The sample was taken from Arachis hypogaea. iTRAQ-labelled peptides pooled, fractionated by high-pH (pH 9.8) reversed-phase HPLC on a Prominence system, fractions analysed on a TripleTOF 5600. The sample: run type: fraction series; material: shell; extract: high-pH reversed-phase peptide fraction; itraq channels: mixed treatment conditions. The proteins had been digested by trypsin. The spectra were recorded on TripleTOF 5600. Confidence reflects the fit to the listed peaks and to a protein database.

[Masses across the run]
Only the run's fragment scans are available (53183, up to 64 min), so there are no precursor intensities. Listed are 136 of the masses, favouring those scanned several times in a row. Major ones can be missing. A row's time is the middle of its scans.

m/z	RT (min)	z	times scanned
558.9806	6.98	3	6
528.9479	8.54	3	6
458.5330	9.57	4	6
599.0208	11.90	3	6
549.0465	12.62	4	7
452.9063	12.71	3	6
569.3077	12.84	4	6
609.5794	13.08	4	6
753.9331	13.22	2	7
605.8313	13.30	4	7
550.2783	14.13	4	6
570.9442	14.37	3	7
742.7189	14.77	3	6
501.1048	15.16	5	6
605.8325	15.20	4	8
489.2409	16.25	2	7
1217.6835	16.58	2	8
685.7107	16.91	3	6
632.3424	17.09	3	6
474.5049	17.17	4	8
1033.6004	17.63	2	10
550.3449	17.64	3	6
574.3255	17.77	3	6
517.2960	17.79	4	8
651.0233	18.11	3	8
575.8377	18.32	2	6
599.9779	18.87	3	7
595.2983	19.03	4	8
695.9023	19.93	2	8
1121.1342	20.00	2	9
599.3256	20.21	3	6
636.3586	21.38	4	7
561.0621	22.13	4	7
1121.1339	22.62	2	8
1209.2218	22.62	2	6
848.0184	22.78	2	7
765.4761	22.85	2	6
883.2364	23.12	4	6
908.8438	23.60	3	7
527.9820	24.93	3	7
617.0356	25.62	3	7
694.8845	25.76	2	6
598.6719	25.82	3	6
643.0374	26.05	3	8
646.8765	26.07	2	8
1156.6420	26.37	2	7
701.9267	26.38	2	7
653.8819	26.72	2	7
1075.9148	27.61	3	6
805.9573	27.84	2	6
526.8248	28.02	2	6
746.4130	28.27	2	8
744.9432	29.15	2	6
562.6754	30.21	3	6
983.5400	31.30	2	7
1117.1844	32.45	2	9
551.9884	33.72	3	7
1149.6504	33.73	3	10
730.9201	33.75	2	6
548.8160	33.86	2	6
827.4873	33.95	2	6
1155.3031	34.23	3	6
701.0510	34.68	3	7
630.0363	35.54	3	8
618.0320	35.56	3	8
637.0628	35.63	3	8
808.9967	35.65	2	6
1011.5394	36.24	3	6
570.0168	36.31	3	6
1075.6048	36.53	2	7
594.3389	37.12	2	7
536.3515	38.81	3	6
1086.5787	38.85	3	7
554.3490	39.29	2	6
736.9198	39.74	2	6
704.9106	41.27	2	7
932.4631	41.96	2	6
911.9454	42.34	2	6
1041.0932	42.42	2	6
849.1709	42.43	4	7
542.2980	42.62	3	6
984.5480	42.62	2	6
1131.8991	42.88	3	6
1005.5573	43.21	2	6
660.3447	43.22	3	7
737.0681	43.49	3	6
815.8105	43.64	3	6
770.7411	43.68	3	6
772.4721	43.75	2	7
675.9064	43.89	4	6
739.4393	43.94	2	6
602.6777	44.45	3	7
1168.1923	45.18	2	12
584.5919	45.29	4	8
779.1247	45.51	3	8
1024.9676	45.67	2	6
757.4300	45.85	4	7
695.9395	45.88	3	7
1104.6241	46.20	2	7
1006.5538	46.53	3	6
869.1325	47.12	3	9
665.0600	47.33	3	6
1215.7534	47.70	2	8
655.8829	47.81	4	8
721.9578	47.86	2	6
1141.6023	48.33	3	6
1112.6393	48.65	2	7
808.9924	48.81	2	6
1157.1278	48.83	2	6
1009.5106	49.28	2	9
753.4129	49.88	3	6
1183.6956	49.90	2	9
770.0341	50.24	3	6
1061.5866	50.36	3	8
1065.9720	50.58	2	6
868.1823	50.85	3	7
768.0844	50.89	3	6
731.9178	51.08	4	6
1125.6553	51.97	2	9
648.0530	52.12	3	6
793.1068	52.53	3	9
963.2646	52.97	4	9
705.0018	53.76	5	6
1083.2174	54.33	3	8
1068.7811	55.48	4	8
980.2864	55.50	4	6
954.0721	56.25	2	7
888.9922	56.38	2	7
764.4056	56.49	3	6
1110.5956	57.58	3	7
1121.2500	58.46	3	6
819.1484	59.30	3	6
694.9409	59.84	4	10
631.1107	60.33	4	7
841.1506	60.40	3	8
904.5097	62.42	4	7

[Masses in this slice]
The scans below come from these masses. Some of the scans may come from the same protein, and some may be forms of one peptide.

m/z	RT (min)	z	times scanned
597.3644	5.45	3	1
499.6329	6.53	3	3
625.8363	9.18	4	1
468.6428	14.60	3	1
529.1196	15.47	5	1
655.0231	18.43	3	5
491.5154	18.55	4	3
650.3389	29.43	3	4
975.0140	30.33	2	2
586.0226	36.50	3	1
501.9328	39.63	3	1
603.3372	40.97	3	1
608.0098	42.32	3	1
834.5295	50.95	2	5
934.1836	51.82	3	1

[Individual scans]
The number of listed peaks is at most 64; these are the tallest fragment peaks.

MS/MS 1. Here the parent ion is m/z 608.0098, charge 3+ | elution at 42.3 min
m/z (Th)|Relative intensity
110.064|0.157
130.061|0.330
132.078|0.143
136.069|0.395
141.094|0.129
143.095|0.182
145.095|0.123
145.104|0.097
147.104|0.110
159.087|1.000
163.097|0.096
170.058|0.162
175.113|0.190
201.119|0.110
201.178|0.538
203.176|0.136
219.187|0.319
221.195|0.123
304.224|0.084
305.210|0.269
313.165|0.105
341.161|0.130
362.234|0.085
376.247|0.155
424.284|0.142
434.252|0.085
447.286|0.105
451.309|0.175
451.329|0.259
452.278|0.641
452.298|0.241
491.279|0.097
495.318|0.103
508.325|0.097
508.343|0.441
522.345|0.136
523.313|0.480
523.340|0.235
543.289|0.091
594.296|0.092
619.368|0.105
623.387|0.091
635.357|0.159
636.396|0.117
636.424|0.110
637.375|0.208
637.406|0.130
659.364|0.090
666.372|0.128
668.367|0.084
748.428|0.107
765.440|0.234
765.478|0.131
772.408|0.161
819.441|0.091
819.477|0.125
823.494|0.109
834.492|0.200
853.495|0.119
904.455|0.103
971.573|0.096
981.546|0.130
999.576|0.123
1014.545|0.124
Likeliest peptide: (+304.21)-FALESFWEGK(+304.21)
Assignment confidence: high, 99%
From: a variant or close relative of 5-methyltetrahydropteroyltriglutamate--homocysteine S-methyltransferase (Ahy_B06g084100, A0A444YR86)
Labelled peaks: Imm-W = 159.087, b1 = 452.278, b2 = 523.313, intact tag = 305.210, b4 = 765.440, y3 = 637.375, y1 = 451.309, a1 = 424.284, b3 = 636.396, y3-H2O = 619.368, a2 = 495.318

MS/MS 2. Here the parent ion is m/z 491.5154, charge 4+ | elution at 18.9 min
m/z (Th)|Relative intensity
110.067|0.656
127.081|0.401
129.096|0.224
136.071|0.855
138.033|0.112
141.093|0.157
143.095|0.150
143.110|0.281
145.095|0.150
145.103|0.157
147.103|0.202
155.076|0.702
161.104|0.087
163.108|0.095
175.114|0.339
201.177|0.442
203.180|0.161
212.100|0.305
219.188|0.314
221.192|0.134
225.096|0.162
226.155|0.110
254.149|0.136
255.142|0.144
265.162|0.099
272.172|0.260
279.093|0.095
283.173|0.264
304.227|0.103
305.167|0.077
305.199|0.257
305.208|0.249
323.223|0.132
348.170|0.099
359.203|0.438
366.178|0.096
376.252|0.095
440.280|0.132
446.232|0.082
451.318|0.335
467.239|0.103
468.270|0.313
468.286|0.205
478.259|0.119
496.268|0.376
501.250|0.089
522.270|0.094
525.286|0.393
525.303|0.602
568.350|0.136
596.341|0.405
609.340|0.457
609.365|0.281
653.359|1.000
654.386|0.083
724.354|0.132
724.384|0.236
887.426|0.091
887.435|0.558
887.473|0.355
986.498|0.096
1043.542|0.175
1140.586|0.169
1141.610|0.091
Likeliest peptide: (+304.21)-YGAGIGPGVYDIHSPR
Assignment confidence: high, 99%
From: 5-methyltetrahydropteroyltriglutamate--homocysteine S-methyltransferase (Ahy_B06g084100, A0A444YR86)
Labelled peaks: b4 = 653.359, b2 = 525.303, y7 = 887.435, y5 = 609.340, y3 = 359.203, b3 = 596.341, y4 = 496.268, b1 = 468.270, y2 = 272.172, y6 = 724.384, y9 = 1043.542, y10 = 1140.586, y2-NH3 = 255.142, internal PGV = 254.149, a3 = 568.350, a1 = 440.280, y4-H2O = 478.259, y8 = 986.498, internal DIH = 366.178, y9^2+ = 522.270

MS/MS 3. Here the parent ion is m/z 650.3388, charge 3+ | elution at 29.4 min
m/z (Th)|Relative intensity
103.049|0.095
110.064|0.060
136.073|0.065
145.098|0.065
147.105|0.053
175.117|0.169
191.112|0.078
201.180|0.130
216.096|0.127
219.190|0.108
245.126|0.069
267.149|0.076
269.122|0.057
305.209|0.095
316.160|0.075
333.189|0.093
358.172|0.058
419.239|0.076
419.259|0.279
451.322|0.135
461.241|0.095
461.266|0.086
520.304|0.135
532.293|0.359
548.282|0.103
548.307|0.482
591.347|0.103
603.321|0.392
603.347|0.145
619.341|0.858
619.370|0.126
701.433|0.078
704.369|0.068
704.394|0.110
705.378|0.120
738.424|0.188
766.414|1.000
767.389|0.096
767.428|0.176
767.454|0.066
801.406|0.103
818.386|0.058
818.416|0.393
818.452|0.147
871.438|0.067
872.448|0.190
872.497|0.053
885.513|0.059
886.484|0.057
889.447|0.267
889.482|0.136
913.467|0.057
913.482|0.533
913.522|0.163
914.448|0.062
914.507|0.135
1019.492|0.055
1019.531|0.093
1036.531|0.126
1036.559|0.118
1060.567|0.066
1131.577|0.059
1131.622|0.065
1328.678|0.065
Likeliest peptide: (+304.21)-NEAFFFANTAAQASR
Assignment confidence: high, 99%
From: 5-methyltetrahydropteroyltriglutamate--homocysteine S-methyltransferase (Ahy_B06g084100, A0A444YR86)
Labelled peaks: b4 = 766.414, b3 = 619.341, b2 = 548.307, y8 = 818.416, y6 = 603.321, y5 = 532.293, b1 = 419.259, y9 = 889.447, y1 = 175.117, a2 = 520.304, internal NT = 216.096, y10 = 1036.531, a3 = 591.347, y4 = 461.241, y3 = 333.189, y3-NH3 = 316.160, y2-NH3 = 245.126, y7 = 704.369, y9-H2O = 871.438, b9-H2O = 1328.678, b7 = 1131.577, internal ANTA = 358.172, b5 = 913.467, y10-NH3 = 1019.492

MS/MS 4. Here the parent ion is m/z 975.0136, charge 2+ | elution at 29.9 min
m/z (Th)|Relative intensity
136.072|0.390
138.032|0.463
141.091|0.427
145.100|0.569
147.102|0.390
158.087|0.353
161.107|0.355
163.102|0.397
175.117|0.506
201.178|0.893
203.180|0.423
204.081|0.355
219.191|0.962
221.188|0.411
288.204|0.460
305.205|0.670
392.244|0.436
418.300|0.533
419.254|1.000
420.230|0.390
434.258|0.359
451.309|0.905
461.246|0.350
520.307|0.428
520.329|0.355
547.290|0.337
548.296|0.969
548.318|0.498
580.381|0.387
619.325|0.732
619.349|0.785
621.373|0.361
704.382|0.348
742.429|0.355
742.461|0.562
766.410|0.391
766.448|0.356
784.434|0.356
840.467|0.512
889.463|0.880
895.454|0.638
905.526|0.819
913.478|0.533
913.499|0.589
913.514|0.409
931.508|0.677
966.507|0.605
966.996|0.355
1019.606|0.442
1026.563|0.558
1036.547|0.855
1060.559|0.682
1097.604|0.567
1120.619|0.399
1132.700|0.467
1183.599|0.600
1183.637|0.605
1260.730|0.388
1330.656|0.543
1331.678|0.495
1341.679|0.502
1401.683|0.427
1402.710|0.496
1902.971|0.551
Same neutral mass as scan 3, in a different charge state and at about the same time. Shared peaks include that scan's b1, b2, b4, b5, y1, y4, y7 and y9.
Likeliest peptide: (+304.21)-NEAFFFANTAAQASR
Assignment confidence: high, 99%
From: 5-methyltetrahydropteroyltriglutamate--homocysteine S-methyltransferase (Ahy_B06g084100, A0A444YR86)
Labelled peaks: b1 = 419.254, b2 = 548.296, y9 = 889.463, b3 = 619.325, b6 = 1060.559, b5-H2O = 895.454, y11 = 1183.599, y12 = 1330.656, b5 = 913.478, y1 = 175.117, a2 = 520.307, y13 = 1401.683, b4 = 766.410, y4 = 461.246, y7 = 704.382

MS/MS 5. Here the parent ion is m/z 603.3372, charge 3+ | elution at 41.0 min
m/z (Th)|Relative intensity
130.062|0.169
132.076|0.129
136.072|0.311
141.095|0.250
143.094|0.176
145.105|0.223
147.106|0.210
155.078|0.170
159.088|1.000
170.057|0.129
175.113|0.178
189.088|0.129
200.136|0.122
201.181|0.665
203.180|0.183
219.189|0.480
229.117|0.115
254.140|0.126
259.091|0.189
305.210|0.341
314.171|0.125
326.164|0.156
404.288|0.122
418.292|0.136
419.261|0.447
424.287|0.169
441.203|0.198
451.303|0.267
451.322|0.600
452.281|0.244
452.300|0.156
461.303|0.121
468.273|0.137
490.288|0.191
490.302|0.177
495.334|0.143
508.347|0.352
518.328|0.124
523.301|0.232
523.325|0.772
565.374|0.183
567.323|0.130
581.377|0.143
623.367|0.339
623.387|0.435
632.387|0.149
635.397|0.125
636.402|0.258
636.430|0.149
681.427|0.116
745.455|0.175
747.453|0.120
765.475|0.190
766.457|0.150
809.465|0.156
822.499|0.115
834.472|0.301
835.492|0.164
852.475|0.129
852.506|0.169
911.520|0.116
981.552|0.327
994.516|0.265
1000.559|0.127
Likeliest peptide: (+304.21)-FALESFWDGK(+304.21)
Assignment confidence: high, 99%
From: 5-methyltetrahydropteroyltriglutamate--homocysteine S-methyltransferase (Ahy_B06g084100, A0A444YR86)
Labelled peaks: b2 = 523.325, y1 = 451.322, y2 = 508.347, intact tag = 305.210, y3 = 623.367, b5-H2O = 834.472, b3 = 636.402, b1 = 452.281, a1 = 424.287, b5 = 852.475, internal ALE = 314.171

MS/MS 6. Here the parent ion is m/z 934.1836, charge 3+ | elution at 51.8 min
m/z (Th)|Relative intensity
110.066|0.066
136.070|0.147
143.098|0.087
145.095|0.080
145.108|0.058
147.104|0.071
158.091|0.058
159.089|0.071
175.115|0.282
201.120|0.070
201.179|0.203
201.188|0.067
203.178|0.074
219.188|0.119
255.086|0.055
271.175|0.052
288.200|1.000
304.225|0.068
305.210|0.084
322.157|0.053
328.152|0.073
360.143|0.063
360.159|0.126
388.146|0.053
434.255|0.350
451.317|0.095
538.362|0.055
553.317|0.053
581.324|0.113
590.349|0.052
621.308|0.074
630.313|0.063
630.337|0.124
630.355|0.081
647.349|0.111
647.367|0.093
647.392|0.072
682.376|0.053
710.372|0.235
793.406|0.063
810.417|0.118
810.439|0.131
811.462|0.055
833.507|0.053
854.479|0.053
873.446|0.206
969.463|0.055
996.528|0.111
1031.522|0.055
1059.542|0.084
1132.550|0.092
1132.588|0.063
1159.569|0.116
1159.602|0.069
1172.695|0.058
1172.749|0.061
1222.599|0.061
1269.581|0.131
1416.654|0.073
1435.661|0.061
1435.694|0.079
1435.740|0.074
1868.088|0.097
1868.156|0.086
Likeliest peptide: (+304.21)-WFDTN(+0.98)YHFIVPELGPEVK(+304.21)
Assignment confidence: low, 55%
From: 5-methyltetrahydropteroyltriglutamate--homocysteine S-methyltransferase (Ahy_B06g084100, A0A444YR86), if the peptide is right
Labelled peaks: b7 = 1269.581, y1 = 451.317, b8 = 1416.654, Imm-W = 159.089, y8 = 1172.695, b5 = 969.463, y5 = 833.507

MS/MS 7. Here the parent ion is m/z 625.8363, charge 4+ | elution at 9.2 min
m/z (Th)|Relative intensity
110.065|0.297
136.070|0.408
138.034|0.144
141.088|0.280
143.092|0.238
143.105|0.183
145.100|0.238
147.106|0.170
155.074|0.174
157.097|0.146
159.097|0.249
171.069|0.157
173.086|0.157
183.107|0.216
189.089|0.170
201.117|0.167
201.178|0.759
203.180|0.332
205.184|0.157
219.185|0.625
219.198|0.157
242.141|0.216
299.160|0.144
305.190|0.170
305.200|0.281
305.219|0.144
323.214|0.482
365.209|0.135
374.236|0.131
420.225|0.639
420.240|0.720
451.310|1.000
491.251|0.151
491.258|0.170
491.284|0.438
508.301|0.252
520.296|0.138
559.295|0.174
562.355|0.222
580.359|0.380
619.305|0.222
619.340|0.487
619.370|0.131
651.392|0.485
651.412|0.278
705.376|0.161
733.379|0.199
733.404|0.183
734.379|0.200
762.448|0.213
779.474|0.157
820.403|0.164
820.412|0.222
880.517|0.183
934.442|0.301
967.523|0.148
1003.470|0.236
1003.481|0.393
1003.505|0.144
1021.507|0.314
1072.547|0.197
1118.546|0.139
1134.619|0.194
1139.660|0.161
Likeliest peptide: (+304.21)-DAQNSNSIQVATSTQAEK(+304.21)
Assignment confidence: high, 99%
From: DUF4005 domain-containing protein (Ahy_B05g077878, A0A444Z5S4)
Labelled peaks: y1 = 451.310, b1 = 420.240, b3 = 619.340, y3 = 651.392, b2 = 491.284, y2 = 580.359, b6 = 934.442, b7-H2O = 1003.470, y2-H2O = 562.355, b5 = 820.412, b4 = 733.379, y5 = 880.517, y6 = 967.523

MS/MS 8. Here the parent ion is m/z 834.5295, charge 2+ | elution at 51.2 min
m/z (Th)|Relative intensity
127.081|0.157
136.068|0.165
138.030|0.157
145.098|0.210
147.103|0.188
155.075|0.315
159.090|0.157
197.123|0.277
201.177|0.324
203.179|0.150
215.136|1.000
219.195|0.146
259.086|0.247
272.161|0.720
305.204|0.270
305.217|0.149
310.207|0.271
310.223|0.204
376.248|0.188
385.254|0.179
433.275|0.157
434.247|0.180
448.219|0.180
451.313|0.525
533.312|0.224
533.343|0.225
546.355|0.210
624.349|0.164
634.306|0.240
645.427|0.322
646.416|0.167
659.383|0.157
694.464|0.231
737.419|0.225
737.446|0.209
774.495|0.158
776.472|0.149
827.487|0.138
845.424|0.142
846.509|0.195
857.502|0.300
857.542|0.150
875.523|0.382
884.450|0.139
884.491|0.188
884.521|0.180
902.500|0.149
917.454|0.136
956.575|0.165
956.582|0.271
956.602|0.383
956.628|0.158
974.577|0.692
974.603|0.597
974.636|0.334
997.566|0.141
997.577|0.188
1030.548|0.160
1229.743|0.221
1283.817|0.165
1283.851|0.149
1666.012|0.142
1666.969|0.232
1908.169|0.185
Likeliest peptide: (+304.21)-ALGVETVPVLIGPV
Assignment confidence: high, 99%
From: 5-methyltetrahydropteroyltriglutamate--homocysteine S-methyltransferase (Ahy_B06g084100, A0A444YR86)
Labelled peaks: y2 = 215.136, y3 = 272.161, b7 = 974.577, b6 = 875.523, b4 = 645.427, b6-H2O = 857.502, b3 = 546.355, b1 = 376.248, b7-H2O = 956.575

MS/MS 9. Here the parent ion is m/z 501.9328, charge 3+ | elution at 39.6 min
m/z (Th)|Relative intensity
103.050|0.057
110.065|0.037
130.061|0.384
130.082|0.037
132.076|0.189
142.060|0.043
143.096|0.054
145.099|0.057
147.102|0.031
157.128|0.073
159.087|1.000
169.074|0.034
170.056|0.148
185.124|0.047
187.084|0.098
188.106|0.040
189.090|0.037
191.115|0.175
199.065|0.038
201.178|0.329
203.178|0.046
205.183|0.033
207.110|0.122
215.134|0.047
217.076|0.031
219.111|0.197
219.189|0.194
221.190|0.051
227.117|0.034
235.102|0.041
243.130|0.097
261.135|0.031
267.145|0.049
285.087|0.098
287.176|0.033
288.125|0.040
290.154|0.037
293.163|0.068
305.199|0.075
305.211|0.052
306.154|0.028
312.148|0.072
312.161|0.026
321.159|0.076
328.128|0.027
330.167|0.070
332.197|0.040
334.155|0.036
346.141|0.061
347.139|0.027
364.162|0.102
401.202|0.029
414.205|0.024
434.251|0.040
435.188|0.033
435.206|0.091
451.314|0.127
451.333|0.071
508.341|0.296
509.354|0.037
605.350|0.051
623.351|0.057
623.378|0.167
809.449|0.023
Against scan 5, this peptide measures about 304.21 Da lighter. Recurring here: scan 5's y1, y2 and y3. Moved by the same mass: that scan's b2 to 219.111, b3 to 332.197.
Likeliest peptide: FALESFWDGK(+304.21)
Assignment confidence: high, 99%
From: 5-methyltetrahydropteroyltriglutamate--homocysteine S-methyltransferase (Ahy_B06g084100, A0A444YR86)
Labelled peaks: y2 = 508.341, b2 = 219.111, a2 = 191.115, y3 = 623.378, y1 = 451.314, intact tag = 305.211, y3-H2O = 605.350, b3 = 332.197, y4 = 809.449

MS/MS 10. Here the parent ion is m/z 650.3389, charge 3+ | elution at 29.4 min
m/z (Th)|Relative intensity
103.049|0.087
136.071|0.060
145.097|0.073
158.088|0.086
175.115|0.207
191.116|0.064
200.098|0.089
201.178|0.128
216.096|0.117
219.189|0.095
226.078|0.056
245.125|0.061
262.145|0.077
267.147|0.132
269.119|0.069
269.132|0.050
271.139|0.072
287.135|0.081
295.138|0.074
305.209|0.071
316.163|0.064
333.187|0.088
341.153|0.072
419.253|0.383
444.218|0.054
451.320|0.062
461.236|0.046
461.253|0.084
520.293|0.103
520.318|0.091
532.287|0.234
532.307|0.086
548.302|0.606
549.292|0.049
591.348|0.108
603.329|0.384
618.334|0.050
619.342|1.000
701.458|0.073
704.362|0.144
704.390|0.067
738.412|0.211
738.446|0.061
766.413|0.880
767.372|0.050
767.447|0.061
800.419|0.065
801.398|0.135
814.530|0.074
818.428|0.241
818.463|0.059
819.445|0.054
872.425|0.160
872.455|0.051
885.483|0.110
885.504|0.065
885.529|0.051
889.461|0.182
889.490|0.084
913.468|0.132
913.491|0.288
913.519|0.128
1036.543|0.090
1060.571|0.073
Same precursor as scan 3 and at about the same time. Shared peaks include that scan's y3, y4, y5, y6, y7, y8, y9 and y10.
Likeliest peptide: (+304.21)-NEAFFFANTAAQASR
Assignment confidence: high, 99%
From: 5-methyltetrahydropteroyltriglutamate--homocysteine S-methyltransferase (Ahy_B06g084100, A0A444YR86)
Labelled peaks: b3 = 619.342, b4 = 766.413, b2 = 548.302, y6 = 603.329, b1 = 419.253, y8 = 818.428, y5 = 532.287, a4 = 738.412, y9 = 889.461, y9-NH3 = 872.425, y7 = 704.362, y8-NH3 = 801.398, b5 = 913.468, a5 = 885.483, a3 = 591.348, a2 = 520.293, y10 = 1036.543, y3 = 333.187, y4 = 461.253, internal ANT = 287.135, y8-H2O = 800.419, y3-NH3 = 316.163, y2-NH3 = 245.125, y4-NH3 = 444.218

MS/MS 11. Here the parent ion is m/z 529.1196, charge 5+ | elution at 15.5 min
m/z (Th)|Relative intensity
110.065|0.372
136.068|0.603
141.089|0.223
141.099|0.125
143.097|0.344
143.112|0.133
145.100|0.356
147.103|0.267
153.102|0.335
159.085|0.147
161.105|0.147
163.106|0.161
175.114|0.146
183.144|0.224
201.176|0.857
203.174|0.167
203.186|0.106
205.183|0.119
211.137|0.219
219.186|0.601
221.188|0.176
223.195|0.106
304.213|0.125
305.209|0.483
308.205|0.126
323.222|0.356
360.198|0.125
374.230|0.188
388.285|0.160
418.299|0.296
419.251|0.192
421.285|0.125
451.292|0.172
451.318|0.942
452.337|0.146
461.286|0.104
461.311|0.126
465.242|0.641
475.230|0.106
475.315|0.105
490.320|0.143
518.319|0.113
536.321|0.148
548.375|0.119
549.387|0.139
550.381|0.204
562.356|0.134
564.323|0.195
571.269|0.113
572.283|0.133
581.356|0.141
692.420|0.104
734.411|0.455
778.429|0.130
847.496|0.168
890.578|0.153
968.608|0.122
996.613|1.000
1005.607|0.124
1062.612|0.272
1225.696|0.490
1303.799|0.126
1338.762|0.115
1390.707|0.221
Likeliest peptide: (+304.21)-C(+57.02)VK(+304.21)PPIIYGDVSRPK(+304.21)
Assignment confidence: high, 99%
From: 5-methyltetrahydropteroyltriglutamate--homocysteine S-methyltransferase (Ahy_B06g084100, A0A444YR86)
Labelled peaks: b3 = 996.613, y1 = 451.318, b1 = 465.242, y8 = 1225.696, y7 = 1062.612, b2 = 564.323, y5 = 890.578, a2 = 536.321, b6 = 1303.799, y6 = 1005.607, a3 = 968.608, y2 = 548.375, y9 = 1338.762

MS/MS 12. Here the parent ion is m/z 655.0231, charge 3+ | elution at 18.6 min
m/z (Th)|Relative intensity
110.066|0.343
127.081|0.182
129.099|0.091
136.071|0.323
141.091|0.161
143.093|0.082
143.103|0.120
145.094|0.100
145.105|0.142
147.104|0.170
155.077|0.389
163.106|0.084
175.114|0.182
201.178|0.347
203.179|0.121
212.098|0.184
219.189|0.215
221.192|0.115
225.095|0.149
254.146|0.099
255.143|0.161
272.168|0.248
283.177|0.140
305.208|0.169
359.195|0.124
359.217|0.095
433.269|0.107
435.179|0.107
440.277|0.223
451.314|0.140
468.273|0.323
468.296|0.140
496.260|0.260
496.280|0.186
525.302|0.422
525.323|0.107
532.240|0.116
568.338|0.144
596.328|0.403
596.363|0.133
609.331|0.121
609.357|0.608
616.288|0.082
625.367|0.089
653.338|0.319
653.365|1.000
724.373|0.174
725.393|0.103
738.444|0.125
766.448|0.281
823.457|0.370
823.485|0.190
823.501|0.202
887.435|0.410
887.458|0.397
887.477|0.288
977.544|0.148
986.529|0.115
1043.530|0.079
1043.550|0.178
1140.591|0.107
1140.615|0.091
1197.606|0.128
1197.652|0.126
The same neutral mass as scan 2, at another charge and at about the same time. Shared peaks include scan 2's b3, b4, y2, y4, y6, y7, y9 and y10.
Likeliest peptide: (+304.21)-YGAGIGPGVYDIHSPR
Assignment confidence: high, 99%
From: 5-methyltetrahydropteroyltriglutamate--homocysteine S-methyltransferase (Ahy_B06g084100, A0A444YR86)
Labelled peaks: b4 = 653.365, y5 = 609.357, b2 = 525.302, y7 = 887.435, b3 = 596.328, b6 = 823.457, b1 = 468.273, b5 = 766.448, y4 = 496.260, y2 = 272.168, a1 = 440.277, y6 = 724.373, y2-NH3 = 255.143, b8 = 977.544, a3 = 568.338, y11 = 1197.606, a5 = 738.444, internal PGVYD = 532.240, y10 = 1140.591, a4 = 625.367, y9 = 1043.530

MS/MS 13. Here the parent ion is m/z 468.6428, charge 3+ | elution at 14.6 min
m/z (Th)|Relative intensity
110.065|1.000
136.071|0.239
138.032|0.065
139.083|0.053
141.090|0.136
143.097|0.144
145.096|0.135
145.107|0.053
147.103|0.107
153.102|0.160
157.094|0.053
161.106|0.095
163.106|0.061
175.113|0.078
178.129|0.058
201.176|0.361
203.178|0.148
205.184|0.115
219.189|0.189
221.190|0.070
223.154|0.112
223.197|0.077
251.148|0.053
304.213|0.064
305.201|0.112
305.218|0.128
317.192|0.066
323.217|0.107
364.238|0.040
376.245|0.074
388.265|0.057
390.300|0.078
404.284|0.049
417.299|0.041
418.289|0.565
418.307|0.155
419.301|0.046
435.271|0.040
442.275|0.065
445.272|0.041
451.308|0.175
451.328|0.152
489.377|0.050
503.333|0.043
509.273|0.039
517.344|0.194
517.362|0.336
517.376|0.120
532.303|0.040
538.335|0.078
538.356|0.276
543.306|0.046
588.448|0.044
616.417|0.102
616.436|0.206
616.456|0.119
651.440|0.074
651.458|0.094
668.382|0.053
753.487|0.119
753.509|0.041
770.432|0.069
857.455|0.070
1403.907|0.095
Likeliest peptide: (+304.21)-LVVHISK(+304.21)
Assignment confidence: high, 99%
From: Uncharacterized protein (Ahy_B07g087748, A0A444YCV8)
Labelled peaks: b1 = 418.289, b2 = 517.362, y2 = 538.356, b3 = 616.436, b4 = 753.487, a1 = 390.300, y3 = 651.440, a2 = 489.377, a3 = 588.448, y5-H2O^2+ = 435.271

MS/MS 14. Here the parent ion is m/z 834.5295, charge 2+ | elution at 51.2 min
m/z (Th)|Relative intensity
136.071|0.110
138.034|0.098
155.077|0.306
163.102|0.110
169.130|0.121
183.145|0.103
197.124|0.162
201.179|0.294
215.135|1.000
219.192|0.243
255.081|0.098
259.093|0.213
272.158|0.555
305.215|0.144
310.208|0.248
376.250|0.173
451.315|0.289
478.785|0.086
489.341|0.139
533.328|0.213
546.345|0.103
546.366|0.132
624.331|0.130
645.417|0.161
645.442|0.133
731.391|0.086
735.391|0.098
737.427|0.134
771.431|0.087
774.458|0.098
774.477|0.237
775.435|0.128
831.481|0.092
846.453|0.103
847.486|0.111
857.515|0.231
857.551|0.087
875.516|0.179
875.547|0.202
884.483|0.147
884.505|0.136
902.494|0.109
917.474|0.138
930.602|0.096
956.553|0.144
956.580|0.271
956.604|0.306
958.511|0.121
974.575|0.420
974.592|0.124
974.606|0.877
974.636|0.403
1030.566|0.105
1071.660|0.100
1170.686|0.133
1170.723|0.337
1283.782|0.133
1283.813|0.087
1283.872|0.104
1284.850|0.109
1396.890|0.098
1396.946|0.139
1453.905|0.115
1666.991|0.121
The same precursor as scan 8 and at about the same time. The peaks in common include scan 8's b1, b3, b4, b6, b7, y2 and y3.
Likeliest peptide: (+304.21)-ALGVETVPVLIGPV
Assignment confidence: high, 99%
From: 5-methyltetrahydropteroyltriglutamate--homocysteine S-methyltransferase (Ahy_B06g084100, A0A444YR86)
Labelled peaks: y2 = 215.135, y3 = 272.158, b7 = 974.575, b7-H2O = 956.580, internal PVL = 310.208, b6-H2O = 857.515, b6 = 875.516, b1 = 376.250, b4 = 645.417, b2 = 489.341, b9 = 1170.686, b10 = 1283.782, b12 = 1453.905, b3 = 546.345, b5 = 774.458, b11 = 1396.890

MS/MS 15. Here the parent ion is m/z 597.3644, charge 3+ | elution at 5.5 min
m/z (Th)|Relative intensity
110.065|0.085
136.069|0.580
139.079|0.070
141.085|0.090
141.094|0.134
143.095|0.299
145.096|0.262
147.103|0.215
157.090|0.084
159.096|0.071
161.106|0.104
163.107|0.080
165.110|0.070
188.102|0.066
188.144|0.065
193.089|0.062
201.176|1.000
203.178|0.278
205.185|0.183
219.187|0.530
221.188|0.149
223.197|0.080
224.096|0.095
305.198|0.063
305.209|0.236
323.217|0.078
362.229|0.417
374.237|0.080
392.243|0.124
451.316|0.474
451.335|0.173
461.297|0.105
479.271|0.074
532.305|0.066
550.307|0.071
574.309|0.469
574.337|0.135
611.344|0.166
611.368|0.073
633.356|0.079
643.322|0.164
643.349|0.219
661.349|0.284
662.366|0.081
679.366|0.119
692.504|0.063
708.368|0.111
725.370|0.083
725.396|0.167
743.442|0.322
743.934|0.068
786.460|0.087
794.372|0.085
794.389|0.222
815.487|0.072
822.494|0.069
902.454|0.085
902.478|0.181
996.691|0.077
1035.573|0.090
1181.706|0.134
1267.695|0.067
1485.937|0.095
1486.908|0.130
Likeliest peptide: (+304.21)-SSAEDLK(+304.21)K(+304.21)
Assignment confidence: fairly high, 90%
From: 5-methyltetrahydropteroyltriglutamate--homocysteine S-methyltransferase (Ahy_B06g084100, A0A444YR86)
Labelled peaks: y1 = 451.316, b4-H2O = 661.349, intact tag = 305.209, b5 = 794.389, b1 = 392.243, b4 = 679.366, y3 = 996.691, b2 = 479.271, b3 = 550.307, b3-H2O = 532.305

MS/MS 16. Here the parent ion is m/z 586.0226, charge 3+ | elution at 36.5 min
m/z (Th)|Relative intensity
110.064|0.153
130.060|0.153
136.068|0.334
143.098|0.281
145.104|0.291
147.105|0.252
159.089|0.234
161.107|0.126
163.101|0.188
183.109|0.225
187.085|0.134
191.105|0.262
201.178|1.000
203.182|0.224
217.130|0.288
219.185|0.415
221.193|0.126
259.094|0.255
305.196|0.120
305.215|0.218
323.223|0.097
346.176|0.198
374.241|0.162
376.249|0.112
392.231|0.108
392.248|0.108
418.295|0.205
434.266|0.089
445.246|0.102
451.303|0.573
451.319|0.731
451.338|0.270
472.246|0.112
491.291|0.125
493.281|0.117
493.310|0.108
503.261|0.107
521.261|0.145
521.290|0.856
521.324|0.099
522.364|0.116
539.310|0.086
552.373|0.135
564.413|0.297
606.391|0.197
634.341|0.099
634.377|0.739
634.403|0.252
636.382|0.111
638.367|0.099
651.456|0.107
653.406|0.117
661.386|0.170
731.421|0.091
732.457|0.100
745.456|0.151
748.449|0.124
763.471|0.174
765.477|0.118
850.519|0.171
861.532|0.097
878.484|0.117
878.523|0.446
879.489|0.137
Likeliest peptide: (+304.21)-SELPFLNSLK(+304.21)
Assignment confidence: high, 99%
From: V-type proton ATPase subunit a (Ahy_B03g068060, A0A445A8H3)
Labelled peaks: b2 = 521.290, b3 = 634.377, y1 = 451.319, p^2+ = 878.523, y2 = 564.413, y3-NH3 = 634.403, intact tag = 305.215, y4-H2O^2+ = 374.241, y4-NH3 = 748.449, y4 = 765.477, b5 = 878.484, b1 = 392.248, y5-NH3 = 861.532, b4 = 731.421

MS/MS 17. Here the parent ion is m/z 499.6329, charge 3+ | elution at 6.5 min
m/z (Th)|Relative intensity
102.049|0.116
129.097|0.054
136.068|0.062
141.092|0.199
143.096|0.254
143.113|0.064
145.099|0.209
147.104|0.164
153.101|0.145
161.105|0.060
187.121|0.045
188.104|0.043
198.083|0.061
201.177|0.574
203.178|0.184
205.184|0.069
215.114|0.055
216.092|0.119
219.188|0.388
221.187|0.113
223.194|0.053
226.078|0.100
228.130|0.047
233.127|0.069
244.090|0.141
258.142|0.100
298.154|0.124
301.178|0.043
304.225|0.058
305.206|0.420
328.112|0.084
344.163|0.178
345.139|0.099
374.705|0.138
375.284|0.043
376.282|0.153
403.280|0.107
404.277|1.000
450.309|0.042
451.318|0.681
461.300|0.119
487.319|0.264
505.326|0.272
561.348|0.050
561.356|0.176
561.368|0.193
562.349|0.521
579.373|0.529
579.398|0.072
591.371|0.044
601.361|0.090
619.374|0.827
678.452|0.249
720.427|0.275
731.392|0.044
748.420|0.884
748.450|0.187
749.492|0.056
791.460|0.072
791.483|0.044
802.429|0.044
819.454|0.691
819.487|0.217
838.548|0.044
Likeliest peptide: (+304.21)-VTNEAVQK(+304.21)
Assignment confidence: high, 99%
From: 5-methyltetrahydropteroyltriglutamate--homocysteine S-methyltransferase (Ahy_B06g084100, A0A444YR86)
Labelled peaks: b1 = 404.277, b4 = 748.420, b3 = 619.374, b5 = 819.454, y1 = 451.318, y2 = 579.373, y2-NH3 = 562.349, a4 = 720.427, b2 = 505.326, b2-H2O = 487.319, y3 = 678.452, y2-H2O = 561.368, a1 = 376.282, internal TNE = 345.139, b3-H2O = 601.361, a5 = 791.460, y4 = 749.492, a3 = 591.371, b4-NH3 = 731.392, b5-NH3 = 802.429

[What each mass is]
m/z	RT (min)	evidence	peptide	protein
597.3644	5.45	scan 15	(+304.21)-SSAEDLK(+304.21)K(+304.21)	5-methyltetrahydropteroyltriglutamate--homocysteine S-methyltransferase (A0A444YR86)
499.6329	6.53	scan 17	(+304.21)-VTNEAVQK(+304.21)	5-methyltetrahydropteroyltriglutamate--homocysteine S-methyltransferase (A0A444YR86)
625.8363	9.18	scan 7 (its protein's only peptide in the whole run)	(+304.21)-DAQNSNSIQVATSTQAEK(+304.21)	DUF4005 domain-containing protein (A0A444Z5S4) (rests on one peptide)
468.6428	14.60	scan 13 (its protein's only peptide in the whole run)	(+304.21)-LVVHISK(+304.21)	Uncharacterized protein (A0A444YCV8) (rests on one peptide)
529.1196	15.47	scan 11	(+304.21)-C(+57.02)VK(+304.21)PPIIYGDVSRPK(+304.21)	5-methyltetrahydropteroyltriglutamate--homocysteine S-methyltransferase (A0A444YR86)
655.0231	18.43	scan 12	(+304.21)-YGAGIGPGVYDIHSPR	5-methyltetrahydropteroyltriglutamate--homocysteine S-methyltransferase (A0A444YR86)
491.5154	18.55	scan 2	(+304.21)-YGAGIGPGVYDIHSPR	5-methyltetrahydropteroyltriglutamate--homocysteine S-methyltransferase (A0A444YR86)
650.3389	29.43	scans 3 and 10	(+304.21)-NEAFFFANTAAQASR	5-methyltetrahydropteroyltriglutamate--homocysteine S-methyltransferase (A0A444YR86)
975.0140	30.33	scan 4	(+304.21)-NEAFFFANTAAQASR	5-methyltetrahydropteroyltriglutamate--homocysteine S-methyltransferase (A0A444YR86)
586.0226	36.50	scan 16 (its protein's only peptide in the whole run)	(+304.21)-SELPFLNSLK(+304.21)	V-type proton ATPase subunit a (A0A445A8H3) (rests on one peptide)
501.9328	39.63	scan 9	FALESFWDGK(+304.21)	5-methyltetrahydropteroyltriglutamate--homocysteine S-methyltransferase (A0A444YR86)
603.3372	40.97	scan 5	(+304.21)-FALESFWDGK(+304.21)	5-methyltetrahydropteroyltriglutamate--homocysteine S-methyltransferase (A0A444YR86)
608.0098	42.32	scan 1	(+304.21)-FALESFWEGK(+304.21)	a variant or close relative of 5-methyltetrahydropteroyltriglutamate--homocysteine S-methyltransferase (A0A444YR86)
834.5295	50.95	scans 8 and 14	(+304.21)-ALGVETVPVLIGPV	5-methyltetrahydropteroyltriglutamate--homocysteine S-methyltransferase (A0A444YR86)
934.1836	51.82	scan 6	(+304.21)-WFDTN(+0.98)YHFIVPELGPEVK(+304.21) (uncertain)	5-methyltetrahydropteroyltriglutamate--homocysteine S-methyltransferase (A0A444YR86), if the peptide is right

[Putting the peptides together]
- Scans 1, 2, 3, 4, 5, 8, 9, 10, 11, 12, 14, 15 and 17: 8 peptides of 5-methyltetrahydropteroyltriglutamate--homocysteine S-methyltransferase (Ahy_B06g084100, A0A444YR86) or of its close relatives. Scan 6 may belong here too.